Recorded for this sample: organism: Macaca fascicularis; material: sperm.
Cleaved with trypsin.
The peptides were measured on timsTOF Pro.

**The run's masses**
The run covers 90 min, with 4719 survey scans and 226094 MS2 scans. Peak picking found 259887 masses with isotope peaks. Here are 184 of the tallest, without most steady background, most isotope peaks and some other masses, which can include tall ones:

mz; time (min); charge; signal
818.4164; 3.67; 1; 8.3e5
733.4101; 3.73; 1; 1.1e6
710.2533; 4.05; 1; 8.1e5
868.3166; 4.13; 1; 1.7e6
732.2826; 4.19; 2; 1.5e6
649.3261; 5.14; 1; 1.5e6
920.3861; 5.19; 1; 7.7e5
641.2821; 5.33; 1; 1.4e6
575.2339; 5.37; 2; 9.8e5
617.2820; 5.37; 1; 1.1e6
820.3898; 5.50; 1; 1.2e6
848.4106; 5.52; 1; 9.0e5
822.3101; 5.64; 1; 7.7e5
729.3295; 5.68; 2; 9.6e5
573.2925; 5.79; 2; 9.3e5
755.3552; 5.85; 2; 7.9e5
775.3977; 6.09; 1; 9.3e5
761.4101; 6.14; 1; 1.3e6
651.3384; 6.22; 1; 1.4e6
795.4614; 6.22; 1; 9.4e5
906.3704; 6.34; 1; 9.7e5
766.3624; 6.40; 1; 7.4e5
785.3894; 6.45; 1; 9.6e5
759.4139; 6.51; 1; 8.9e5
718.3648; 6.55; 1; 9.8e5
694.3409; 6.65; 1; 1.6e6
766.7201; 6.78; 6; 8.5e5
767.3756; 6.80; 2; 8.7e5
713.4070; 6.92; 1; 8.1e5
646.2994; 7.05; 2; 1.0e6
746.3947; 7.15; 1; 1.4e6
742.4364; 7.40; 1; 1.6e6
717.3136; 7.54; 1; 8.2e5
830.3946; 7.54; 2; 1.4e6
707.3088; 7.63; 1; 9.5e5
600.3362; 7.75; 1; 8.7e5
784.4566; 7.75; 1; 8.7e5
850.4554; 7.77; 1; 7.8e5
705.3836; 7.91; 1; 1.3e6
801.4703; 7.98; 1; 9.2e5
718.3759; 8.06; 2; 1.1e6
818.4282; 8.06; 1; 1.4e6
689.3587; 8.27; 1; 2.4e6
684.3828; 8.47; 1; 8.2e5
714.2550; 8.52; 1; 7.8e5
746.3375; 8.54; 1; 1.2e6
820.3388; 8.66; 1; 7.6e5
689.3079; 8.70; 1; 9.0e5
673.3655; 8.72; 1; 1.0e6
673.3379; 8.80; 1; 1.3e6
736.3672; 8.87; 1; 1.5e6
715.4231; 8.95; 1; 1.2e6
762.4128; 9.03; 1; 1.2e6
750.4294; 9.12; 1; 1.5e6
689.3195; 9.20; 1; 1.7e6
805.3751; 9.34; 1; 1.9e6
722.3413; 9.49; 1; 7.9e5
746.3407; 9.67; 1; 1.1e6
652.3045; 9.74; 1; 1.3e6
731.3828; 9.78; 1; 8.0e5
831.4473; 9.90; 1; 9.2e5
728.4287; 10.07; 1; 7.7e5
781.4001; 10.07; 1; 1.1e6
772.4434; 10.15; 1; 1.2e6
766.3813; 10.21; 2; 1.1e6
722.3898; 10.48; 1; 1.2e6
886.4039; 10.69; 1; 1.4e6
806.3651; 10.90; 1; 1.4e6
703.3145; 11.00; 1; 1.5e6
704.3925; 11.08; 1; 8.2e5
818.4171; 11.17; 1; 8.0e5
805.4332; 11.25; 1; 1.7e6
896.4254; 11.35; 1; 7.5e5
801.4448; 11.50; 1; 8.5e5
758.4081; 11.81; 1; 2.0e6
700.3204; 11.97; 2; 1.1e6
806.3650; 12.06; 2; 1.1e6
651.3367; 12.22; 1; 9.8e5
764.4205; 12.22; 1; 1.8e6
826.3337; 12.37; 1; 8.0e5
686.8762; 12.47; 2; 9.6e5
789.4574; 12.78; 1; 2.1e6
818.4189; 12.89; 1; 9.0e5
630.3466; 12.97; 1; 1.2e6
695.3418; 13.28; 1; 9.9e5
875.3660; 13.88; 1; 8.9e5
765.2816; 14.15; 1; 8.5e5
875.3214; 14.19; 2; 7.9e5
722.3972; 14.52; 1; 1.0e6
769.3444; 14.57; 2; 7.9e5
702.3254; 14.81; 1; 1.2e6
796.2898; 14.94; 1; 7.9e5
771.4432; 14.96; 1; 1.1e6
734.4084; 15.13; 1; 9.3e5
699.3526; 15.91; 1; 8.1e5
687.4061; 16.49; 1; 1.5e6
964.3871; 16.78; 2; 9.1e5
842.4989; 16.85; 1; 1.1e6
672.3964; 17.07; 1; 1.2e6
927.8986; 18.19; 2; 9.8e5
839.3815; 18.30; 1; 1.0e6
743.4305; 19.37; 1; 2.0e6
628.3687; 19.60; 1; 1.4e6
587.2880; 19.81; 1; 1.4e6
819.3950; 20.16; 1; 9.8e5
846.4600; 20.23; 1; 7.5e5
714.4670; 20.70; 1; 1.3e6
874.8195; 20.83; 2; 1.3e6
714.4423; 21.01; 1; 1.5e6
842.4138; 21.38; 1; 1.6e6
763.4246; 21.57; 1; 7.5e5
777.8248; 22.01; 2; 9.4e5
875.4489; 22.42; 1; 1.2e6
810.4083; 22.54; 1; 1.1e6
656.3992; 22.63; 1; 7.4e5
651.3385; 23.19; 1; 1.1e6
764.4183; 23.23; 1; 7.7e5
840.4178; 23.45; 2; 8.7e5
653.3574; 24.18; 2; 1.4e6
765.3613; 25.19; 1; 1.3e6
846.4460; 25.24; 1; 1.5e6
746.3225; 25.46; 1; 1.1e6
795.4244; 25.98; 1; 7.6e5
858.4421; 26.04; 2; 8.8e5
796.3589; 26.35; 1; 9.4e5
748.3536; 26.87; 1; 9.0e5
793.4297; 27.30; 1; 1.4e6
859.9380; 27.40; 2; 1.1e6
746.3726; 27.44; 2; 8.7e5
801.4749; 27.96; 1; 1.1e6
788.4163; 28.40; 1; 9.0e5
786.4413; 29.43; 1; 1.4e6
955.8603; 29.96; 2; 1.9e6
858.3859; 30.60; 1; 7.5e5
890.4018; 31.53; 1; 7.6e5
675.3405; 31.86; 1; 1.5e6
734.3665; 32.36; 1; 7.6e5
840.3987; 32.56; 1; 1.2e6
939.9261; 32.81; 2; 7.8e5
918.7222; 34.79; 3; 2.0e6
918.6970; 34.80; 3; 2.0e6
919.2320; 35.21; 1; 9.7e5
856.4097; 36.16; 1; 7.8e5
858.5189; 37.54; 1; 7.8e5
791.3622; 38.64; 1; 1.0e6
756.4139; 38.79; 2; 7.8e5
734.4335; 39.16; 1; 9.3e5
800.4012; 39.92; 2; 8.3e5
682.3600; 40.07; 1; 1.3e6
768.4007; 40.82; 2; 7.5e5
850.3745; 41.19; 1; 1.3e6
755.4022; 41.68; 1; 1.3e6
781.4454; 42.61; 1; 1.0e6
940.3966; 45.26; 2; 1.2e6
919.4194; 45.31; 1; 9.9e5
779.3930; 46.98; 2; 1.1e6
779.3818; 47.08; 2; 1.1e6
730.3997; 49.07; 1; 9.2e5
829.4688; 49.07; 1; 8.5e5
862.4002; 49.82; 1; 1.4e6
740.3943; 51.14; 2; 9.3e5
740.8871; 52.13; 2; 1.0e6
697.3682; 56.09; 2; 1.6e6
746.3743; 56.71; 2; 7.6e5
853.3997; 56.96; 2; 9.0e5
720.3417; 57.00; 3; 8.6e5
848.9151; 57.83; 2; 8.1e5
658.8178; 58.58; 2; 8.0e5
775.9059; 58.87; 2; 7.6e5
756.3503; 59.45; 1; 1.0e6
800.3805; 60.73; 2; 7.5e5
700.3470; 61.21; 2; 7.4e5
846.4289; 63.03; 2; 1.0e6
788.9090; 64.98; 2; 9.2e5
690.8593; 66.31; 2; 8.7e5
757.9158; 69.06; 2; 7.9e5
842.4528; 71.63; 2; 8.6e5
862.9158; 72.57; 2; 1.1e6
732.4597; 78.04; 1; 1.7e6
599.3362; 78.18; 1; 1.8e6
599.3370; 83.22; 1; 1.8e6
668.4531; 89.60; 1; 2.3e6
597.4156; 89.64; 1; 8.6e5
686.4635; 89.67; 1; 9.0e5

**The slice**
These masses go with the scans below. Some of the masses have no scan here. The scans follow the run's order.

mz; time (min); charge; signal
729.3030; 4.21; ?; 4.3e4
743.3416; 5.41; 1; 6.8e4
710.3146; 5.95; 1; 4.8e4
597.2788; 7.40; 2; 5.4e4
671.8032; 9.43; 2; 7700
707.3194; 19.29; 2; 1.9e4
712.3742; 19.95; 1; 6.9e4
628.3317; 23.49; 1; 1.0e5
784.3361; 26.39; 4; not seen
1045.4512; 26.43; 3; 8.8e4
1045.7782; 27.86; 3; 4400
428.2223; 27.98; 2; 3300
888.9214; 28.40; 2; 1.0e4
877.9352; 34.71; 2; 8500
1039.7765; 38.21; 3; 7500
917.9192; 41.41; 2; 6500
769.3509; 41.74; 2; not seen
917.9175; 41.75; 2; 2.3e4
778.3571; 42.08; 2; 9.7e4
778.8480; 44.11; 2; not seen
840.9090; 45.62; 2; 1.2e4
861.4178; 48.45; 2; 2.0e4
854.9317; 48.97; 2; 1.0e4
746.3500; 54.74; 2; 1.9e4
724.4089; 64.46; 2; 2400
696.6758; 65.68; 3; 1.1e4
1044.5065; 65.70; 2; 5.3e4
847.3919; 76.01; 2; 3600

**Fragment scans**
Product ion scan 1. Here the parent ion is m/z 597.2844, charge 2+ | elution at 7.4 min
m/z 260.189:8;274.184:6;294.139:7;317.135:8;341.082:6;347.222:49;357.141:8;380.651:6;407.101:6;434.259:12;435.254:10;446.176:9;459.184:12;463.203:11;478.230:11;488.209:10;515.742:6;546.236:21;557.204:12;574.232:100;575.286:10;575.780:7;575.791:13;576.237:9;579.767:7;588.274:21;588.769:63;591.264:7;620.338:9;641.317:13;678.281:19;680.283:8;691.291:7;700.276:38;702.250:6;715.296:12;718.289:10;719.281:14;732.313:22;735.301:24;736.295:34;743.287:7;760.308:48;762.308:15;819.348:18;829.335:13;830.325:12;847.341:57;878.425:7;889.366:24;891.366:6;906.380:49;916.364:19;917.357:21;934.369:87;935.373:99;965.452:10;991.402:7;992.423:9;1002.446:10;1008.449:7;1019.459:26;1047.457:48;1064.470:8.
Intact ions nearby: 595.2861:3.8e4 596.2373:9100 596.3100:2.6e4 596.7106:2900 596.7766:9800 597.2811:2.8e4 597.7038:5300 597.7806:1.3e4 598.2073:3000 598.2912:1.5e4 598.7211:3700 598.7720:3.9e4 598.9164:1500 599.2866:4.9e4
Peaks accounted for: 260.189 [y2] | 317.135 [b2] | 347.222 [y3] | 380.651 [b5²⁺] | 434.259 [y4] | 446.176 [b3] | 459.184 [b7-NH3²⁺] | 546.236 [a4] | 557.204 [b4-NH3] | 574.232 [b4] | 588.274 [precursor-H2O²⁺] | 588.769 [precursor-NH3²⁺] | 620.338 [y5] | 732.313 [a5] | 743.287 [b5-NH3] | 760.308 [b5] | 819.348 [a6] | 829.335 [b6-H2O] | 830.325 [b6-NH3] | 847.341 [b6] | 906.380 [a7] | 916.364 [b7-H2O] | 917.357 [b7-NH3] | 934.369 [b7] | 935.373 [b7 iso1] | 1019.459 [y8-H2O] | 1047.457 [b8]
Hits:
* RC(+57.02)EQWSSLK (99%)

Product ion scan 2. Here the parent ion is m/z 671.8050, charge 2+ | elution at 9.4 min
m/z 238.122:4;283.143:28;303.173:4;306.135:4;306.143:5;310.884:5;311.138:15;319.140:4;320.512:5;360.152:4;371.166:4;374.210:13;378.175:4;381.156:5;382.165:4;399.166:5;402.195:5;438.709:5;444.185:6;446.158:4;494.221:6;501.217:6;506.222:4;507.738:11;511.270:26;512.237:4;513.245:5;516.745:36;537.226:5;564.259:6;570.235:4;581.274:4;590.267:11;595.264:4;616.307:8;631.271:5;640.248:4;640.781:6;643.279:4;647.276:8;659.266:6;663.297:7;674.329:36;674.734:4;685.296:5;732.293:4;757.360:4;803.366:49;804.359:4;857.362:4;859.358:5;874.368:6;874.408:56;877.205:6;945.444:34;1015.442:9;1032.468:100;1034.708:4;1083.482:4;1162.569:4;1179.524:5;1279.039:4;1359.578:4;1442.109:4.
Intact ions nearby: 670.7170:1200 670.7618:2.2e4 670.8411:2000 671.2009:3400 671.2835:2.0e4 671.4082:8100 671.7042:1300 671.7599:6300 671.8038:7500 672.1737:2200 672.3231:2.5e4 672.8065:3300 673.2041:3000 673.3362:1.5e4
Peaks accounted for: 283.143 [a2] | 303.173 [y2] | 306.143 [internal FSA] | 311.138 [b2] | 374.210 [y3] | 402.195 [y6²⁺] | 507.738 [y9-H2O²⁺] | 511.270 [y4] | 516.745 [y9²⁺] | 581.274 [y10-H2O²⁺] | 590.267 [y10²⁺] | 663.297 [precursor-NH3²⁺] | 674.329 [y5] | 803.366 [y6] | 874.408 [y7] | 945.444 [y8] | 1015.442 [y9-NH3] | 1032.468 [y9] | 1179.524 [y10]
Hits:
* YFSAAEYHAQR (99%)

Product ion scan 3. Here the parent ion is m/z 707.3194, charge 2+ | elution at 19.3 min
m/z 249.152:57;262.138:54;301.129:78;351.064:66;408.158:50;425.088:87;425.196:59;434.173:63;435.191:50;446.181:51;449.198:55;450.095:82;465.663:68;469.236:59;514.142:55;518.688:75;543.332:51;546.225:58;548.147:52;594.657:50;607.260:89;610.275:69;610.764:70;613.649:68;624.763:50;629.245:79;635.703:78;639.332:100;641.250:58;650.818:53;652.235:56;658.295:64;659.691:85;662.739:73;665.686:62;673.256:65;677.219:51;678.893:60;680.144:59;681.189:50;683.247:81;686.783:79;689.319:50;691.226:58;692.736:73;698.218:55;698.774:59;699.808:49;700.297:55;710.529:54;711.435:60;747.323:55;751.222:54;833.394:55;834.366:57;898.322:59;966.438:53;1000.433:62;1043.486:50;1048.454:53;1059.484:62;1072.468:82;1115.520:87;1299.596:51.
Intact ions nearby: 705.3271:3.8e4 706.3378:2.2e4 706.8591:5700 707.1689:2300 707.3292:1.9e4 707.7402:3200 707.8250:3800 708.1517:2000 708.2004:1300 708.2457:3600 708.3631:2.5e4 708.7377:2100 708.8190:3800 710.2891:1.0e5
Peaks accounted for: 262.138 [y2] | 301.129 [b2] | 425.196 [y3] | 610.275 [y5] | 673.256 [b5-H2O] | 966.438 [y8]
Hits:
* HYFNEIGQYDK (60%)

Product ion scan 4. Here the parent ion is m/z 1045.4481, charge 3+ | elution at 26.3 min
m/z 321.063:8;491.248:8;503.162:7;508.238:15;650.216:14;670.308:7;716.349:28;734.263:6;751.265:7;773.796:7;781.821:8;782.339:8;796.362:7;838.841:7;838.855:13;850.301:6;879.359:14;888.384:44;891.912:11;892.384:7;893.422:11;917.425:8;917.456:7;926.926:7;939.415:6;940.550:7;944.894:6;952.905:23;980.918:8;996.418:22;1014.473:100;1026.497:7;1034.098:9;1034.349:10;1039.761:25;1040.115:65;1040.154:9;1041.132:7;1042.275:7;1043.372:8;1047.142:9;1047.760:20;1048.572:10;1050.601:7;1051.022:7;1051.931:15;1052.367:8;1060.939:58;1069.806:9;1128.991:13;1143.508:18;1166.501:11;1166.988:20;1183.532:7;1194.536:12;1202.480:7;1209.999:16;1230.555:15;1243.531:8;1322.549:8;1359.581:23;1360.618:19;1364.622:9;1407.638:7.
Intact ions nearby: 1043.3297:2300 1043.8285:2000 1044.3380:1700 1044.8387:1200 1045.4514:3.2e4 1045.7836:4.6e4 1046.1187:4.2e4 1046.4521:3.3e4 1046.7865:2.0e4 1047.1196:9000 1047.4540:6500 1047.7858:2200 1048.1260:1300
Peaks accounted for: 321.063 [b2] | 491.248 [y4] | 503.162 [b4-H2O] | 650.216 [b5] | 716.349 [y6] | 751.265 [b6] | 781.821 [b13²⁺] | 838.855 [b14²⁺] | 879.359 [b7] | 888.384 [b15²⁺] | 891.912 [y16²⁺] | 917.425 [y8] | 926.926 [y17-NH3²⁺] | 952.905 [b16²⁺] | 996.418 [b17²⁺] | 1014.473 [y9] | 1039.761 [precursor-NH3³⁺] | 1051.931 [b18-H2O²⁺] | 1060.939 [b18²⁺] | 1143.508 [y10] | 1166.501 [b20²⁺] | 1183.532 [y21-H2O²⁺] | 1209.999 [b21²⁺] | 1230.555 [y11] | 1322.549 [b23²⁺] | 1359.581 [y12] | 1407.638 [y25²⁺]
Hits:
* C(+57.02)C(+57.02)SLETKPEC(+57.02)SPLNVESEPNSPQTQDK (99%)

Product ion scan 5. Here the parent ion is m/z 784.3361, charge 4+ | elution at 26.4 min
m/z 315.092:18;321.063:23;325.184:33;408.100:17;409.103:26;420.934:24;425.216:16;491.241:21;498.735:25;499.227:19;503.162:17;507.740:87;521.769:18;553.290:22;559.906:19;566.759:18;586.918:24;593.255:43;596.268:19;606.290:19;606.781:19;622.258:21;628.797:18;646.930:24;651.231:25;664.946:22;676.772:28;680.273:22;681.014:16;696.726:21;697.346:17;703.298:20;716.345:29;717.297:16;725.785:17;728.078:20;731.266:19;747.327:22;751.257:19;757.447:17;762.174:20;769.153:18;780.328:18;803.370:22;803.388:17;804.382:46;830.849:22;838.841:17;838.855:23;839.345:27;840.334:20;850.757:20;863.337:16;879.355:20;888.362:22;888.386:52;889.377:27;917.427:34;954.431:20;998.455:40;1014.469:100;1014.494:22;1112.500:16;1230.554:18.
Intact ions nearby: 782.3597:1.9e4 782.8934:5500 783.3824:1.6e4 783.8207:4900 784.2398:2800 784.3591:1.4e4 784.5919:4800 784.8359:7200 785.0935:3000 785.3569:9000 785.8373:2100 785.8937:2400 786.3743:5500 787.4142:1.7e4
The same neutral mass as scan 4, at another charge and at about the same time. Shared peaks include scan 4's b7, b14²⁺, b15²⁺, y4, y6, y8, y9 and y11.
Peaks accounted for: 321.063 [b2] | 325.184 [internal PLN] | 408.100 [b3] | 491.241 [y4] | 498.735 [y9-H2O²⁺] | 499.227 [y9-NH3²⁺] | 503.162 [b4-H2O] | 507.740 [y9²⁺] | 606.781 [y11-H2O²⁺] | 676.772 [b11²⁺] | 716.345 [y6] | 751.257 [b6] | 803.388 [y7] | 838.855 [b14²⁺] | 879.355 [b7] | 888.386 [b15²⁺] | 917.427 [y8] | 1014.494 [y9] | 1230.554 [y11]
Hits:
* C(+57.02)C(+57.02)SLETKPEC(+57.02)SPLNVESEPNSPQTQDK (90%)

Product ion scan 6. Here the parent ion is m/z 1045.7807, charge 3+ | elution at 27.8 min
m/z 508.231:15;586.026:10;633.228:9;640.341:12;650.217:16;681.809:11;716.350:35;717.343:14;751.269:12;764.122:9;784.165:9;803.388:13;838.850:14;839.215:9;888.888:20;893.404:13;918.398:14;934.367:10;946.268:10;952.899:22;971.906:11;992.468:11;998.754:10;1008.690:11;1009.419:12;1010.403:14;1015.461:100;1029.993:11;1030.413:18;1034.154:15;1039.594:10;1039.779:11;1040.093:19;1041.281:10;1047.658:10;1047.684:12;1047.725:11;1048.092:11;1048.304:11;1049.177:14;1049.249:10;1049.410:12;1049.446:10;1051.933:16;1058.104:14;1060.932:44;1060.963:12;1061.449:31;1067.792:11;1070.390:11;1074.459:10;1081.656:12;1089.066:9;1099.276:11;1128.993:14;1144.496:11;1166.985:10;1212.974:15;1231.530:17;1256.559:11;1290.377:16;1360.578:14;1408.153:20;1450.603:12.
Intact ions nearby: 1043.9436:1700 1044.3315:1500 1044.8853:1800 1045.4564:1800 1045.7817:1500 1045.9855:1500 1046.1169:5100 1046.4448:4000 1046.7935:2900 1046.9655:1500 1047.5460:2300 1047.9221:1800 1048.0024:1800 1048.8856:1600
Against scan 4, this peptide measures about 1.00 Da heavier. Recurring here: that scan's b5, b6, b14²⁺, b16²⁺ and y6. Shifted by that mass, divided by the ion's charge: scan 4's b20²⁺ to 1166.985, y9 to 1015.461, y10 to 1144.496, y11 to 1231.530, y12 to 1360.578.
Peaks accounted for: 508.231 [y9²⁺] | 650.217 [b5] | 716.350 [y6] | 751.269 [b6] | 803.388 [y7] | 838.850 [b14²⁺] | 918.398 [y8] | 952.899 [b16²⁺] | 1015.461 [y9] | 1039.779 [precursor-H2O³⁺] | 1040.093 [precursor-NH3³⁺] | 1051.933 [b18-H2O²⁺] | 1060.963 [b18²⁺] | 1128.993 [y20²⁺] | 1144.496 [y10] | 1166.985 [b20²⁺] | 1231.530 [y11] | 1360.578 [y12] | 1408.153 [y25²⁺]
Hits:
* C(+57.02)C(+57.02)SLETKPEC(+57.02)SPLNVESEPN(+0.98)SPQTQDK (90%)

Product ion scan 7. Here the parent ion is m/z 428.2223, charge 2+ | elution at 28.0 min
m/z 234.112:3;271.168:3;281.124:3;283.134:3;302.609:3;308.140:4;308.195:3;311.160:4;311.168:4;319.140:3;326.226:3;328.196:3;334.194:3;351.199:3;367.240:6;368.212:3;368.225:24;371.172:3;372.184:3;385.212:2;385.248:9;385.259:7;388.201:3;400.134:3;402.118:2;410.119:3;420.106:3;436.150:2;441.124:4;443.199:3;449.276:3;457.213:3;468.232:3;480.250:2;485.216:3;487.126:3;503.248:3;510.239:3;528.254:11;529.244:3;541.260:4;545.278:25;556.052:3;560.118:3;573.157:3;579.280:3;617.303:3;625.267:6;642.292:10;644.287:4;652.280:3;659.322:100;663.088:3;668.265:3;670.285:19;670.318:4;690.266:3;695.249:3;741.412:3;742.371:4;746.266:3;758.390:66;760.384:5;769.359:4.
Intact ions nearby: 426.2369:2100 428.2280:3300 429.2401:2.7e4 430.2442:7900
Peaks accounted for: 311.168 [b3] | 367.240 [y3-H2O] | 368.225 [y3-NH3] | 371.172 [internal C(+57.02)PI] | 385.248 [y3] | 485.216 [internal NC(+57.02)PI] | 528.254 [y4-NH3] | 545.278 [y4] | 642.292 [y5-NH3] | 659.322 [y5] | 758.390 [y6]
Hits:
* PVNC(+57.02)PIR (98%)

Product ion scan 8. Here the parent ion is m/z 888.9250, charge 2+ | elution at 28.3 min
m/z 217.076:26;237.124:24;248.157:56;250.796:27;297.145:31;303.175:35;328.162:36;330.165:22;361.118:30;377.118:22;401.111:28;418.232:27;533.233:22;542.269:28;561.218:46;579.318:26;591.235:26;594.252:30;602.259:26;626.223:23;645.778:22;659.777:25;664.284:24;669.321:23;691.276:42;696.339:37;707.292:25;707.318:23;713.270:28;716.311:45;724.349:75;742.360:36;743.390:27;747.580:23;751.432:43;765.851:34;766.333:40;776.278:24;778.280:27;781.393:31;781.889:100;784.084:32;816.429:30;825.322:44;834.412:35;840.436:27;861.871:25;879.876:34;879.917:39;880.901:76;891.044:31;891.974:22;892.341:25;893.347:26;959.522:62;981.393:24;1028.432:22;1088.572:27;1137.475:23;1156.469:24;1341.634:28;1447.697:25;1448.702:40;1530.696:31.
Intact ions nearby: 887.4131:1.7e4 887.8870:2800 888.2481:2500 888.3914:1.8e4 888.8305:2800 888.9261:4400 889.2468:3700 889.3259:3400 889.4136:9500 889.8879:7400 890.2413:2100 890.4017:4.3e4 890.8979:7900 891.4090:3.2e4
Peaks accounted for: none
Hits: not identified

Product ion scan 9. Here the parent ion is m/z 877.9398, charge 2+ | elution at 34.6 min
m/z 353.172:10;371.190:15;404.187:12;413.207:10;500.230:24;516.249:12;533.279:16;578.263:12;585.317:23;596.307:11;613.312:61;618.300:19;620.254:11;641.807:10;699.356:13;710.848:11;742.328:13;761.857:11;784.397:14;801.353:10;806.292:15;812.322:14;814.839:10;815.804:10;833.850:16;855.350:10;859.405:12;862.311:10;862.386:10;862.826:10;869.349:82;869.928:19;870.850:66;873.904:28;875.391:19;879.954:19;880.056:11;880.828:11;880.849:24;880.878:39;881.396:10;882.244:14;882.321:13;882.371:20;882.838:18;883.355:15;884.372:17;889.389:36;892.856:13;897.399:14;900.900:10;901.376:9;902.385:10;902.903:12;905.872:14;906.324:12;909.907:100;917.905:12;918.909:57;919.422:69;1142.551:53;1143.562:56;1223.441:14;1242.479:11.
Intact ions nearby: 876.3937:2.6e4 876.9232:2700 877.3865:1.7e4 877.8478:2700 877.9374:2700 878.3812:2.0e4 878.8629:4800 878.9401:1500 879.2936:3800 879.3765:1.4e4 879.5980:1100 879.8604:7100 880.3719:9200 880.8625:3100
Peaks accounted for: 353.172 [b4-H2O] | 371.190 [b4] | 500.230 [b5] | 585.317 [a6] | 613.312 [b6] | 618.300 [y6] | 1142.551 [y11] | 1143.562 [y11 iso1]
Hits:
* SPSVELPGEIQSPSAEK (90%)

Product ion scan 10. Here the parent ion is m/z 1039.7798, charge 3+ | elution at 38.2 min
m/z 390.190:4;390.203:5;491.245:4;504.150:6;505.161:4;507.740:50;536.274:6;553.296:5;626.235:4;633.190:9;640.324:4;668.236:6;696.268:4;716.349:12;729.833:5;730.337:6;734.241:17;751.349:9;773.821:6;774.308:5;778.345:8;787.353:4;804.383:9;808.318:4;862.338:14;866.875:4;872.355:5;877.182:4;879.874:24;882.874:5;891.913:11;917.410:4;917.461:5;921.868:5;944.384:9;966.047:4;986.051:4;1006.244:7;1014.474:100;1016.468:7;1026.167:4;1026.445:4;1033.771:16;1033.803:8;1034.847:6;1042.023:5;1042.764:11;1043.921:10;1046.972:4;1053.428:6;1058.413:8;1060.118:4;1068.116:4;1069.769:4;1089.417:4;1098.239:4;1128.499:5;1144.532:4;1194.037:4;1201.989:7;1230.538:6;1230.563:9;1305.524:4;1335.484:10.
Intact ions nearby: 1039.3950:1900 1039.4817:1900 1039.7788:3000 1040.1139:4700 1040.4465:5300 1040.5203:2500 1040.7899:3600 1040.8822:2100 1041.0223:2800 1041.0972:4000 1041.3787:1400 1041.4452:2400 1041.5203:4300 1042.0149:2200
Peaks accounted for: 390.203 [y3] | 491.245 [y4] | 504.150 [b4] | 507.740 [y9²⁺] | 553.296 [internal PLNVE] | 633.190 [b5] | 640.324 [internal PLNVES] | 668.236 [b11²⁺] | 716.349 [y6] | 729.833 [y13²⁺] | 730.337 [y13²⁺ iso1] | 734.241 [b6] | 778.345 [y14-NH3²⁺] | 862.338 [b7] | 879.874 [b15²⁺] | 891.913 [y16²⁺] | 917.410 [y8] | 944.384 [b16²⁺] | 1014.474 [y9] | 1033.771 [precursor-H2O³⁺] | 1043.921 [b18-NH3²⁺] | 1128.499 [y20²⁺] | 1230.563 [y11] | 1305.524 [b23-NH3²⁺] | 1335.484 [b11]
Hits:
* C(+39.99)C(+57.02)SLETKPEC(+57.02)SPLNVESEPNSPQTQDK (40%)

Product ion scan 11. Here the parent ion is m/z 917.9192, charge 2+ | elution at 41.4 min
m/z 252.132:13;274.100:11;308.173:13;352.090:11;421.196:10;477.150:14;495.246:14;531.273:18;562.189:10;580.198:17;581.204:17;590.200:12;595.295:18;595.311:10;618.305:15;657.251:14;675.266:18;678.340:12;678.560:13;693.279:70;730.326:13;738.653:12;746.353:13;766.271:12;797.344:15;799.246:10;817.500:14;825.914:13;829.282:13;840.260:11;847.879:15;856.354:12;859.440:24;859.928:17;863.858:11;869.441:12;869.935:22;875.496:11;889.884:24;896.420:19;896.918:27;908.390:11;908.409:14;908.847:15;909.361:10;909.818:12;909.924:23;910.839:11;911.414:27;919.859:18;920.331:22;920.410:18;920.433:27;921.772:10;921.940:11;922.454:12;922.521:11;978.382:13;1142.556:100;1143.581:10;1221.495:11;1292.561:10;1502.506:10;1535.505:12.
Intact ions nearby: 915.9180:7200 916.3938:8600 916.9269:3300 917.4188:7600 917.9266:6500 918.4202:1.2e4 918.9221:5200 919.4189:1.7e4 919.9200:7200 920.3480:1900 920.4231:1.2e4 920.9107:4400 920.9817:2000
Compared with scan 9, the neutral mass is about 79.96 Da heavier. The peaks in common include scan 9's y6 and y11. Shifted by that mass: that scan's b5 to 580.198, b6 to 693.279.
Peaks accounted for: 352.090 [b3] | 531.273 [y5] | 562.189 [b5-H2O] | 580.198 [b5] | 595.311 [b6-H3PO4] | 618.305 [y6] | 675.266 [b6-H2O] | 693.279 [b6] | 746.353 [y7] | 825.914 [y16-NH3²⁺] | 859.440 [y8] | 1142.556 [y11]
Hits:
* S(+79.97)PSVELPGEIQSPSAEK (55%)
* SPS(+79.97)VELPGEIQSPSAEK (30%)
Too few site-determining ions to place the modification firmly.

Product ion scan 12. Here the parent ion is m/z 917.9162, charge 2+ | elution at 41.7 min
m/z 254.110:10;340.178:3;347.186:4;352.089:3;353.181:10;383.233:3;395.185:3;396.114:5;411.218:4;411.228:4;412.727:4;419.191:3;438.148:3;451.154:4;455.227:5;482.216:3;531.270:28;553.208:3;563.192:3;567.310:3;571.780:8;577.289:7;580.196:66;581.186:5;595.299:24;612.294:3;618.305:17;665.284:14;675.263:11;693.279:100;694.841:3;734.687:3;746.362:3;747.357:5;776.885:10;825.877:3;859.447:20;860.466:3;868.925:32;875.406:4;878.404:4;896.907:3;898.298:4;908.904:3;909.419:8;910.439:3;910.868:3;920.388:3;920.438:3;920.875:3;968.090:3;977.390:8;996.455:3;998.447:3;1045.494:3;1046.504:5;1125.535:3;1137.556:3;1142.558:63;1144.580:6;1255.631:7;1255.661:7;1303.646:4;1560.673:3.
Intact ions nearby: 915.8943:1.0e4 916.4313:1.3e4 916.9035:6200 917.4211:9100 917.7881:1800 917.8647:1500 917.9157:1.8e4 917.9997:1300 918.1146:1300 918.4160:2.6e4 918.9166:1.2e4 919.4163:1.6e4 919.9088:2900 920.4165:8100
Compared with scan 9, this peptide measures about 79.95 Da heavier. Recurring here: scan 9's y6 and y11. Shifted by that mass: that scan's b4 to 451.154, b5 to 580.196, b6 to 693.279.
Peaks accounted for: 254.110 [b3-H3PO4] | 347.186 [y3] | 352.089 [b3] | 353.181 [b4-H3PO4] | 396.114 [internal S(+79.97)VE] | 451.154 [b4] | 482.216 [b5-H3PO4] | 531.270 [y5] | 571.780 [y11²⁺] | 580.196 [b5] | 595.299 [b6-H3PO4] | 612.294 [internal PGEIQS] | 618.305 [y6] | 665.284 [a6] | 675.263 [b6-H2O] | 693.279 [b6] | 746.362 [y7] | 776.885 [y15-H3PO4²⁺] | 825.877 [y15²⁺] | 859.447 [y8] | 868.925 [precursor-H3PO4²⁺] | 878.404 [b9-H3PO4] | 908.904 [precursor-H2O²⁺] | 909.419 [precursor-NH3²⁺] | 1045.494 [y10] | 1125.535 [y11-NH3] | 1142.558 [y11] | 1255.661 [y12] | 1303.646 [b13-H3PO4]
Hits:
* SPS(+79.97)VELPGEIQSPSAEK (85%)
* S(+79.97)PSVELPGEIQSPSAEK (10%)
Too few site-determining ions to place the modification firmly.

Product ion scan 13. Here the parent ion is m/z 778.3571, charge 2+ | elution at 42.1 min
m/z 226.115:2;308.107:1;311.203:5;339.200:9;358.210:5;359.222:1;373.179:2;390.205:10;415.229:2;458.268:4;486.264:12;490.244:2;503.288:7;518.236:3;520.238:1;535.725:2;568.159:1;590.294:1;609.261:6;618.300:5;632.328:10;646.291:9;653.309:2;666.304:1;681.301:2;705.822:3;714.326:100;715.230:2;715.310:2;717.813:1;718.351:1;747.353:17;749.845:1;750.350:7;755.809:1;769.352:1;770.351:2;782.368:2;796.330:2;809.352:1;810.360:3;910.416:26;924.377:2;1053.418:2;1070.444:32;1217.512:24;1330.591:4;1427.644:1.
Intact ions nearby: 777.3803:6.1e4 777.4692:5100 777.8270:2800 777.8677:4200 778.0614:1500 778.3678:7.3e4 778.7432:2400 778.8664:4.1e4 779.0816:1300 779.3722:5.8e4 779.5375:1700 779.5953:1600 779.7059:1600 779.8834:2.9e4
Peaks accounted for: 226.115 [b3] | 311.203 [a4] | 339.200 [b4] | 358.210 [internal PIF] | 373.179 [y3-NH3] | 390.205 [y3] | 458.268 [a5] | 486.264 [b5] | 503.288 [y4] | 518.236 [internal PIFC(+57.02)] | 535.725 [y8²⁺] | 609.261 [y9²⁺] | 618.300 [a6] | 632.328 [y5] | 646.291 [b6] | 681.301 [internal PIFC(+57.02)Y] | 705.822 [y11-NH3²⁺] | 714.326 [y11²⁺] | 747.353 [y6] | 749.845 [y12²⁺] | 769.352 [precursor-H2O²⁺] | 809.352 [b7] | 910.416 [y7] | 924.377 [b8] | 1053.418 [b9] | 1070.444 [y8] | 1217.512 [y9] | 1330.591 [y10] | 1427.644 [y11]
Hits:
* GAPIFC(+57.02)YDEINTR (99%)

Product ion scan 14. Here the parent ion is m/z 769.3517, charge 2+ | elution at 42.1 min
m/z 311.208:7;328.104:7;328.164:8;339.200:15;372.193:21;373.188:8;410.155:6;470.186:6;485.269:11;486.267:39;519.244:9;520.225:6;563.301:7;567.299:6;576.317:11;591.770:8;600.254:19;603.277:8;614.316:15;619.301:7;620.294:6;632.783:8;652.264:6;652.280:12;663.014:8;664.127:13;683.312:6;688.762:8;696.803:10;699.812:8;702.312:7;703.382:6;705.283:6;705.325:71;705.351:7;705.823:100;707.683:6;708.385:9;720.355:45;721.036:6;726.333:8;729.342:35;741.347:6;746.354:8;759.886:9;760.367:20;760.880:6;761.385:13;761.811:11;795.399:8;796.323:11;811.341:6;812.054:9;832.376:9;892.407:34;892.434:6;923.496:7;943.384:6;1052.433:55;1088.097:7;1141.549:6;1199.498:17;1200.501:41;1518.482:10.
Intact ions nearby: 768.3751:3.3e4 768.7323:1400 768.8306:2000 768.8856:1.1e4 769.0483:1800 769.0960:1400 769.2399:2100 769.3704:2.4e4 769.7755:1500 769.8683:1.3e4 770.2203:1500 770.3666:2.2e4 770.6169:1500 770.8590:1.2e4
Against scan 13, this peptide measures about 18.01 Da lighter. Shared peaks include that scan's b4 and b5. Shifted by that mass: that scan's y3 to 372.193, y4 to 485.269, y5 to 614.316, y6 to 729.342, y7 to 892.407.
Peaks accounted for: 339.200 [b4] | 372.193 [y3] | 485.269 [y4] | 486.267 [b5] | 600.254 [y9²⁺] | 614.316 [y5] | 696.803 [y11-NH3²⁺] | 705.325 [y11²⁺] | 705.823 [y11²⁺ iso1] | 729.342 [y6] | 796.323 [internal PIFC(+57.02)YD] | 892.407 [y7] | 1052.433 [y8] | 1199.498 [y9]
Hits:
* GAPIFC(+57.02)YDEINT(-18.01)R (85%)

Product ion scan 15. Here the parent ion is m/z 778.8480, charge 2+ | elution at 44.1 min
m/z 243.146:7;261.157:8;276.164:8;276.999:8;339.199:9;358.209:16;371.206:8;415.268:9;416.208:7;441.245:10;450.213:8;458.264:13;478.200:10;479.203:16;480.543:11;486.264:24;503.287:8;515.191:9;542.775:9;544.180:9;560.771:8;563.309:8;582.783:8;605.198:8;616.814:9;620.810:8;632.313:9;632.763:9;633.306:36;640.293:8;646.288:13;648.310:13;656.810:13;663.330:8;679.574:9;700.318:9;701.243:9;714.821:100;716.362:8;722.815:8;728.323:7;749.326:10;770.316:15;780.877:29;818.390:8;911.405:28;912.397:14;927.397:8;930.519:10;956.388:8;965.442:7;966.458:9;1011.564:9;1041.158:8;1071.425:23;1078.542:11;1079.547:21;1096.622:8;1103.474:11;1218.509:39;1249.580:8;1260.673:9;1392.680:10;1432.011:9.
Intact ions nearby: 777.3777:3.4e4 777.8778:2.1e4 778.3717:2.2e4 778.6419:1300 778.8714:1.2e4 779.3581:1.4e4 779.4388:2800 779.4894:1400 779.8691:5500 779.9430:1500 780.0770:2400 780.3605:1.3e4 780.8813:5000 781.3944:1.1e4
Against scan 13, this peptide measures about 0.98 Da heavier. Recurring here: scan 13's b4, b5 and b6. Shifted by that mass, divided by the ion's charge: scan 13's y5 to 633.306, y7 to 911.405, y8 to 1071.425, y9 to 1218.509, y11²⁺ to 714.821.
Peaks accounted for: 276.164 [y2] | 339.199 [b4] | 358.209 [internal PIF] | 486.264 [b5] | 633.306 [y5] | 646.288 [b6] | 714.821 [y11²⁺] | 911.405 [y7] | 1071.425 [y8] | 1218.509 [y9]
Hits:
* GAPIFC(+57.02)YDEIN(+0.98)TR (65%)

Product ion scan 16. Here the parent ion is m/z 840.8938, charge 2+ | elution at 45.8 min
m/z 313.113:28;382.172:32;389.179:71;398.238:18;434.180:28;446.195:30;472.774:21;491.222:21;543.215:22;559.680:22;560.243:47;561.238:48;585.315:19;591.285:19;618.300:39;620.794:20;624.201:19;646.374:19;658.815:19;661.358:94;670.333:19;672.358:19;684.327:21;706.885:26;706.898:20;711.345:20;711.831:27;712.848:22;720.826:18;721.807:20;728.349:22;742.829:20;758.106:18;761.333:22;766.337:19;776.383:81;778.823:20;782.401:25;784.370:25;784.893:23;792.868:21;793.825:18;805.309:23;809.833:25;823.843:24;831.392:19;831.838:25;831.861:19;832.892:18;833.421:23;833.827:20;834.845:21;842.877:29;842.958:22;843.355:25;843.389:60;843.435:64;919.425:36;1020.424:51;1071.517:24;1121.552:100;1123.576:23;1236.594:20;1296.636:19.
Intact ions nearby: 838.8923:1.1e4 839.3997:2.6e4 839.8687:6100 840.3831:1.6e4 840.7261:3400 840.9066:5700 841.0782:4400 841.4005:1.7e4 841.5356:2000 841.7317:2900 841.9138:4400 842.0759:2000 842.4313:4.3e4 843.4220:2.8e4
Peaks accounted for: 389.179 [b3] | 446.195 [b4] | 543.215 [b5-NH3] | 560.243 [b5] | 618.300 [y10²⁺] | 661.358 [y5] | 776.383 [y6] | 1020.424 [b9] | 1121.552 [y9]
Hits:
* PYQGNPTFDPEFIR (75%)

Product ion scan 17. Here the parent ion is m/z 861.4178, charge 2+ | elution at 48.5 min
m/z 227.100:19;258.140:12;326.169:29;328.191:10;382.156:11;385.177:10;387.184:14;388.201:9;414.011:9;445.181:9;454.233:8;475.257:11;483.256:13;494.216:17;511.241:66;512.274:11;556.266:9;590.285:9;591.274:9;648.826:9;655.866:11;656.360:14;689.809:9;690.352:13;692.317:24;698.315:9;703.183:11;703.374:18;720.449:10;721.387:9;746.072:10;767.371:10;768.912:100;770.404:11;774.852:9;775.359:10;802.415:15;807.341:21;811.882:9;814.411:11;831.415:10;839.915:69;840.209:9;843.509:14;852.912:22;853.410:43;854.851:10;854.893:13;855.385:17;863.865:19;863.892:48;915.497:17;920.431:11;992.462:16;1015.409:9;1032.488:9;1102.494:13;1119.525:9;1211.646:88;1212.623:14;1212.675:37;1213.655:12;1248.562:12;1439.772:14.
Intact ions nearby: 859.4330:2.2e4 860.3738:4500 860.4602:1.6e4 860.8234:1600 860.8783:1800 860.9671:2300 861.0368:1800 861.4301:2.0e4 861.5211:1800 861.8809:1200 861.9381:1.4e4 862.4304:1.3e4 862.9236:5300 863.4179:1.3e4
Peaks accounted for: 258.140 [y2-H2O] | 328.191 [b3] | 387.184 [y3-H2O] | 475.257 [b4] | 591.274 [y4] | 692.317 [y5] | 802.415 [b7] | 807.341 [y6] | 811.882 [y13²⁺] | 852.912 [precursor-NH3²⁺] | 853.410 [precursor-NH3²⁺ iso1] | 915.497 [b8] | 920.431 [y7] | 1102.494 [y9-NH3] | 1119.525 [y9]
Hits:
* VGK(+43.01)FQQAIDTWEEK (30%)

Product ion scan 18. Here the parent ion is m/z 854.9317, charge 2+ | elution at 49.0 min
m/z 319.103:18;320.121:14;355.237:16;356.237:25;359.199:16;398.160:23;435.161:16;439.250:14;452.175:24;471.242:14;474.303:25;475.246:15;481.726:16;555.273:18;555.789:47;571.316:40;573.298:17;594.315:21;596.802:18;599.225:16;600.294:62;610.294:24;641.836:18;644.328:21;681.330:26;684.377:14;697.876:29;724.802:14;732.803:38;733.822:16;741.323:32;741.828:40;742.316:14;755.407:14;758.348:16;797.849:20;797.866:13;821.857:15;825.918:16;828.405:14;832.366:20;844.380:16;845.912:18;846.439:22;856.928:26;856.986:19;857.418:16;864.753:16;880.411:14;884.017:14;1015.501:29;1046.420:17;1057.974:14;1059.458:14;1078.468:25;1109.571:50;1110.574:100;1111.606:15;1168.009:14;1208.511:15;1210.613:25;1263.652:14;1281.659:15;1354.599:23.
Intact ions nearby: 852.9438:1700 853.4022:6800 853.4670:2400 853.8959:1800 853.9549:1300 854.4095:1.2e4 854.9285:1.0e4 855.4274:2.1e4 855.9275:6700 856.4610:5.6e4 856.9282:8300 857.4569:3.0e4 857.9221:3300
Peaks accounted for: 359.199 [y3] | 596.802 [y11-H2O²⁺] | 600.294 [b6] | 610.294 [y5] | 681.330 [y6] | 697.876 [y13²⁺] | 828.405 [y7] | 845.912 [precursor-H2O²⁺] | 846.439 [precursor-NH3²⁺] | 1109.571 [y10] | 1210.613 [y11] | 1263.652 [y12-H2O] | 1281.659 [y12]
Hits:
* AQDLATPLAFAHNPSR (99%)

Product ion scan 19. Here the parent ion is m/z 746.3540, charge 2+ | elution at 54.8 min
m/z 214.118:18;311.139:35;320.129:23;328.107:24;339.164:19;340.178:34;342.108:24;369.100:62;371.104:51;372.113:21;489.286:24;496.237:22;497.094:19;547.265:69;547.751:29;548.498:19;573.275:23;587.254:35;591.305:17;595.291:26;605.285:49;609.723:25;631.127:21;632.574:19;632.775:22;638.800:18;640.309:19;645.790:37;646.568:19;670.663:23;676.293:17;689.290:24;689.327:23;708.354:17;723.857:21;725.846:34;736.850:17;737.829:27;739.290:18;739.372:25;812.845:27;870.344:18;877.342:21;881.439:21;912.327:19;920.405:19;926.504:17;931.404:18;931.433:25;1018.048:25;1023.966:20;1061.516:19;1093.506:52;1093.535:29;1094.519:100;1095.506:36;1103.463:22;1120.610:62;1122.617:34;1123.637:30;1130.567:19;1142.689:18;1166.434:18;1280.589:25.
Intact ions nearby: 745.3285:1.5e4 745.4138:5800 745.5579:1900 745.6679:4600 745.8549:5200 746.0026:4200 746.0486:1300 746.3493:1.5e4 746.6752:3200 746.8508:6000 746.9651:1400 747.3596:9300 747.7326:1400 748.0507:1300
Peaks accounted for: 214.118 [b2] | 547.265 [y9²⁺] | 595.291 [y10-H2O²⁺] | 689.327 [y12²⁺] | 881.439 [y7] | 1093.535 [y9]
Hits:
* NVANPDDLDFMLK (45%)

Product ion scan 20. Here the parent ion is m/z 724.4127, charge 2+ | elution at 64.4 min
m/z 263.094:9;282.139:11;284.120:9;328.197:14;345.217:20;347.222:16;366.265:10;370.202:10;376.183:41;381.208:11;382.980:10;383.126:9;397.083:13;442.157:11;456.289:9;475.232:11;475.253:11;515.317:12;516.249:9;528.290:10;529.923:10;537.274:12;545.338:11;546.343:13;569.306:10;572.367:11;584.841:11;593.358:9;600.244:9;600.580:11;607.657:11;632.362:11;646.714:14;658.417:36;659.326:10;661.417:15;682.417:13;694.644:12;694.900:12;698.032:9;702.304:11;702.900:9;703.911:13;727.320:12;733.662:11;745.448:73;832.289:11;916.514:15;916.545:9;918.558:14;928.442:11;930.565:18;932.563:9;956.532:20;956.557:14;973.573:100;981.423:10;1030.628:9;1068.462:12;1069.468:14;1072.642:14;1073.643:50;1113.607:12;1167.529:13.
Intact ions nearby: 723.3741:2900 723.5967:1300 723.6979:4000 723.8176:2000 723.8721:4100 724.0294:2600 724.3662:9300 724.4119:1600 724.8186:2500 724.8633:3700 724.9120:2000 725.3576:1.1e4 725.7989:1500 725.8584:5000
Peaks accounted for: 328.197 [y3-NH3] | 345.217 [y3] | 376.183 [b3] | 475.253 [b4] | 545.338 [y5] | 584.841 [y11-NH3²⁺] | 593.358 [y11²⁺] | 658.417 [y6] | 745.448 [y7] | 916.545 [y8] | 956.557 [y9-NH3] | 973.573 [y9] | 1072.642 [y10]
Hits:
* DFIVGK(+43.01)SLTVLGR (90%)

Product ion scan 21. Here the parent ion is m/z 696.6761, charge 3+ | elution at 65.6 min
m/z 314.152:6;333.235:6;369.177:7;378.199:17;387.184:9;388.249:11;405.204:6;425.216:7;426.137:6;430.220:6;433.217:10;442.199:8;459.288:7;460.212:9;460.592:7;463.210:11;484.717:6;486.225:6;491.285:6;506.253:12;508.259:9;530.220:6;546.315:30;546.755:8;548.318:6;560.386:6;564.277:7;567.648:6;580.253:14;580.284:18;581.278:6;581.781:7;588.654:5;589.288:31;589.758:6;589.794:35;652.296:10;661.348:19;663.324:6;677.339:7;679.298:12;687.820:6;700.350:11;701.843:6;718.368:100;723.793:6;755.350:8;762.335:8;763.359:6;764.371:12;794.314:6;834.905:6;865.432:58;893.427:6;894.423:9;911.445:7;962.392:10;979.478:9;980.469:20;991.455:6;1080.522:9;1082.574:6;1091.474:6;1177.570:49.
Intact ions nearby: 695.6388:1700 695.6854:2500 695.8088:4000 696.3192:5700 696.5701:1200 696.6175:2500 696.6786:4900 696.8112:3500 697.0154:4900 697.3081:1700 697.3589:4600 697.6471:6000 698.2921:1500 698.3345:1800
Peaks accounted for: 378.199 [b3] | 387.184 [internal LADS] | 388.249 [y4] | 433.217 [y9²⁺] | 459.288 [y5] | 460.212 [internal FPTN] | 463.210 [internal YLAD] | 491.285 [b4] | 546.315 [y6] | 580.284 [y12-H2O²⁺] | 589.288 [y12²⁺] | 589.794 [y12²⁺ iso1] | 661.348 [y7] | 677.339 [b6] | 700.350 [y8-H2O] | 718.368 [y8] | 755.350 [y15-NH3²⁺] | 764.371 [b7] | 865.432 [y9] | 893.427 [b8-H2O] | 911.445 [b8] | 979.478 [y10] | 1080.522 [y11] | 1177.570 [y12]
Hits:
* TLYLADSFPTNFGDSAGALK (99%)

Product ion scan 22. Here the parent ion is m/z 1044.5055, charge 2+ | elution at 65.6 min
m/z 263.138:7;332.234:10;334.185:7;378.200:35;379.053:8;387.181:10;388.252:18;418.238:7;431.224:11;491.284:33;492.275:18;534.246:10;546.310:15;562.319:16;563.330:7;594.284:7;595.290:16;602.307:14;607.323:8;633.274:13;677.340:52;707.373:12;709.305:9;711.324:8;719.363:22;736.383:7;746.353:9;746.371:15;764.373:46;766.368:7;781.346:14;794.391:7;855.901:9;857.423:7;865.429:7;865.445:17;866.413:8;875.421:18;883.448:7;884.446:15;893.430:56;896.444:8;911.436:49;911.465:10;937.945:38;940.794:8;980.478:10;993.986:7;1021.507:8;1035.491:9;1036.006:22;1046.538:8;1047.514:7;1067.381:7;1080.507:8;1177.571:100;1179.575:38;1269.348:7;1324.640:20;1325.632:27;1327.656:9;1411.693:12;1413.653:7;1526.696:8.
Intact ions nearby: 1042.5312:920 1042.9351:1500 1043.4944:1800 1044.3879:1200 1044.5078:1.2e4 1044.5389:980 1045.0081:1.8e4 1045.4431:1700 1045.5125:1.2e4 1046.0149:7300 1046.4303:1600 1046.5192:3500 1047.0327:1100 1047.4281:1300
Same neutral mass as scan 21, in a different charge state and at about the same time. Recurring here: that scan's b6, b7, b8, y4, y6, y9, y11 and y12.
Peaks accounted for: 378.200 [b3] | 388.252 [y4] | 491.284 [b4] | 546.310 [y6] | 562.319 [b5] | 677.340 [b6] | 736.383 [a7] | 746.371 [b7-H2O] | 764.373 [b7] | 855.901 [y17²⁺] | 865.445 [y9] | 883.448 [a8] | 893.430 [b8-H2O] | 911.436 [b8] | 993.986 [y19²⁺] | 1035.491 [precursor-H2O²⁺] | 1036.006 [precursor-NH3²⁺] | 1080.507 [y11] | 1177.571 [y12] | 1324.640 [y13] | 1411.693 [y14] | 1526.696 [y15]
Hits:
* TLYLADSFPTNFGDSAGALK (90%)

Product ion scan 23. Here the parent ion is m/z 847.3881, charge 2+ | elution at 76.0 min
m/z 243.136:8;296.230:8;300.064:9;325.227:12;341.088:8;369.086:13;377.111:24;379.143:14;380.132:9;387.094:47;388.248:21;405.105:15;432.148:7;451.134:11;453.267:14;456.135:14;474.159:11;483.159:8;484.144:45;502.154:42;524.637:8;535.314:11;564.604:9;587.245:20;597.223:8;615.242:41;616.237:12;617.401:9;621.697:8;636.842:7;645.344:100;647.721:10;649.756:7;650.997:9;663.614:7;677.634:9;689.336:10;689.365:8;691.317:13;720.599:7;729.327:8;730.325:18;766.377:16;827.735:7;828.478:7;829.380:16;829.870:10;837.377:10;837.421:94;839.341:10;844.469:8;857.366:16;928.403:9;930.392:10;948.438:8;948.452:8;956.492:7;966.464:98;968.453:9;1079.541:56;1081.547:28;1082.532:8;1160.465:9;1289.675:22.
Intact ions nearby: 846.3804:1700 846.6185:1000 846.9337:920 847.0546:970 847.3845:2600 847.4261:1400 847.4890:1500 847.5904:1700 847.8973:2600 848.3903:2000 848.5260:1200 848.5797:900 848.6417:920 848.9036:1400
Peaks accounted for: 300.064 [b3-H2O] | 377.111 [a4] | 387.094 [b4-H2O] | 388.248 [y3] | 405.105 [b4] | 432.148 [internal EAC(+57.02)A] | 453.267 [internal PLLE] | 474.159 [a5] | 484.144 [b5-H2O] | 502.154 [b5] | 535.314 [y4] | 587.245 [a6] | 597.223 [b6-H2O] | 615.242 [b6] | 636.842 [y11-NH3²⁺] | 645.344 [y11²⁺] | 766.377 [y6] | 837.421 [y7] | 839.341 [b8-H2O] | 857.366 [b8] | 928.403 [b9] | 948.452 [y8-H2O] | 966.464 [y8] | 1079.541 [y9] | 1289.675 [y11]
Hits:
* C(+39.99)SSSPLLEAC(+57.02)AFLQK (70%)

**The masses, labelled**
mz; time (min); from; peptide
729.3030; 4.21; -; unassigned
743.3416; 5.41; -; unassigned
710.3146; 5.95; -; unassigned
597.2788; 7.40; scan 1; RC(+57.02)EQWSSLK
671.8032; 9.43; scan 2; YFSAAEYHAQR
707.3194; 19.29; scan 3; HYFNEIGQYDK (uncertain)
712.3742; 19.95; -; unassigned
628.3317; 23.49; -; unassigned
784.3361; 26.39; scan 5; C(+57.02)C(+57.02)SLETKPEC(+57.02)SPLNVESEPNSPQTQDK
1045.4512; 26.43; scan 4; C(+57.02)C(+57.02)SLETKPEC(+57.02)SPLNVESEPNSPQTQDK
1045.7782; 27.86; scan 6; C(+57.02)C(+57.02)SLETKPEC(+57.02)SPLNVESEPN(+0.98)SPQTQDK
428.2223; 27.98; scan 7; PVNC(+57.02)PIR
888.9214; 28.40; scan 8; unassigned
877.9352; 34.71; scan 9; SPSVELPGEIQSPSAEK
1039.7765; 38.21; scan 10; C(+39.99)C(+57.02)SLETKPEC(+57.02)SPLNVESEPNSPQTQDK (only a guess)
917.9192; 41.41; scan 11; S(+79.97)PSVELPGEIQSPSAEK (site uncertain)
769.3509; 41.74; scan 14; GAPIFC(+57.02)YDEINT(-18.01)R
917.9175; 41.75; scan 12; SPS(+79.97)VELPGEIQSPSAEK (site uncertain)
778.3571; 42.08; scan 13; GAPIFC(+57.02)YDEINTR
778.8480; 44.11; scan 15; GAPIFC(+57.02)YDEIN(+0.98)TR (uncertain)
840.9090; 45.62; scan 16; PYQGNPTFDPEFIR (uncertain)
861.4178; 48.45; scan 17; VGK(+43.01)FQQAIDTWEEK (only a guess)
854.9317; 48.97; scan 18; AQDLATPLAFAHNPSR
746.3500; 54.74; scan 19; NVANPDDLDFMLK (only a guess)
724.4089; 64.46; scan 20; DFIVGK(+43.01)SLTVLGR
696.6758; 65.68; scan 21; TLYLADSFPTNFGDSAGALK
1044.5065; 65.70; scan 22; TLYLADSFPTNFGDSAGALK
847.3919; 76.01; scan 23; C(+39.99)SSSPLLEAC(+57.02)AFLQK (uncertain)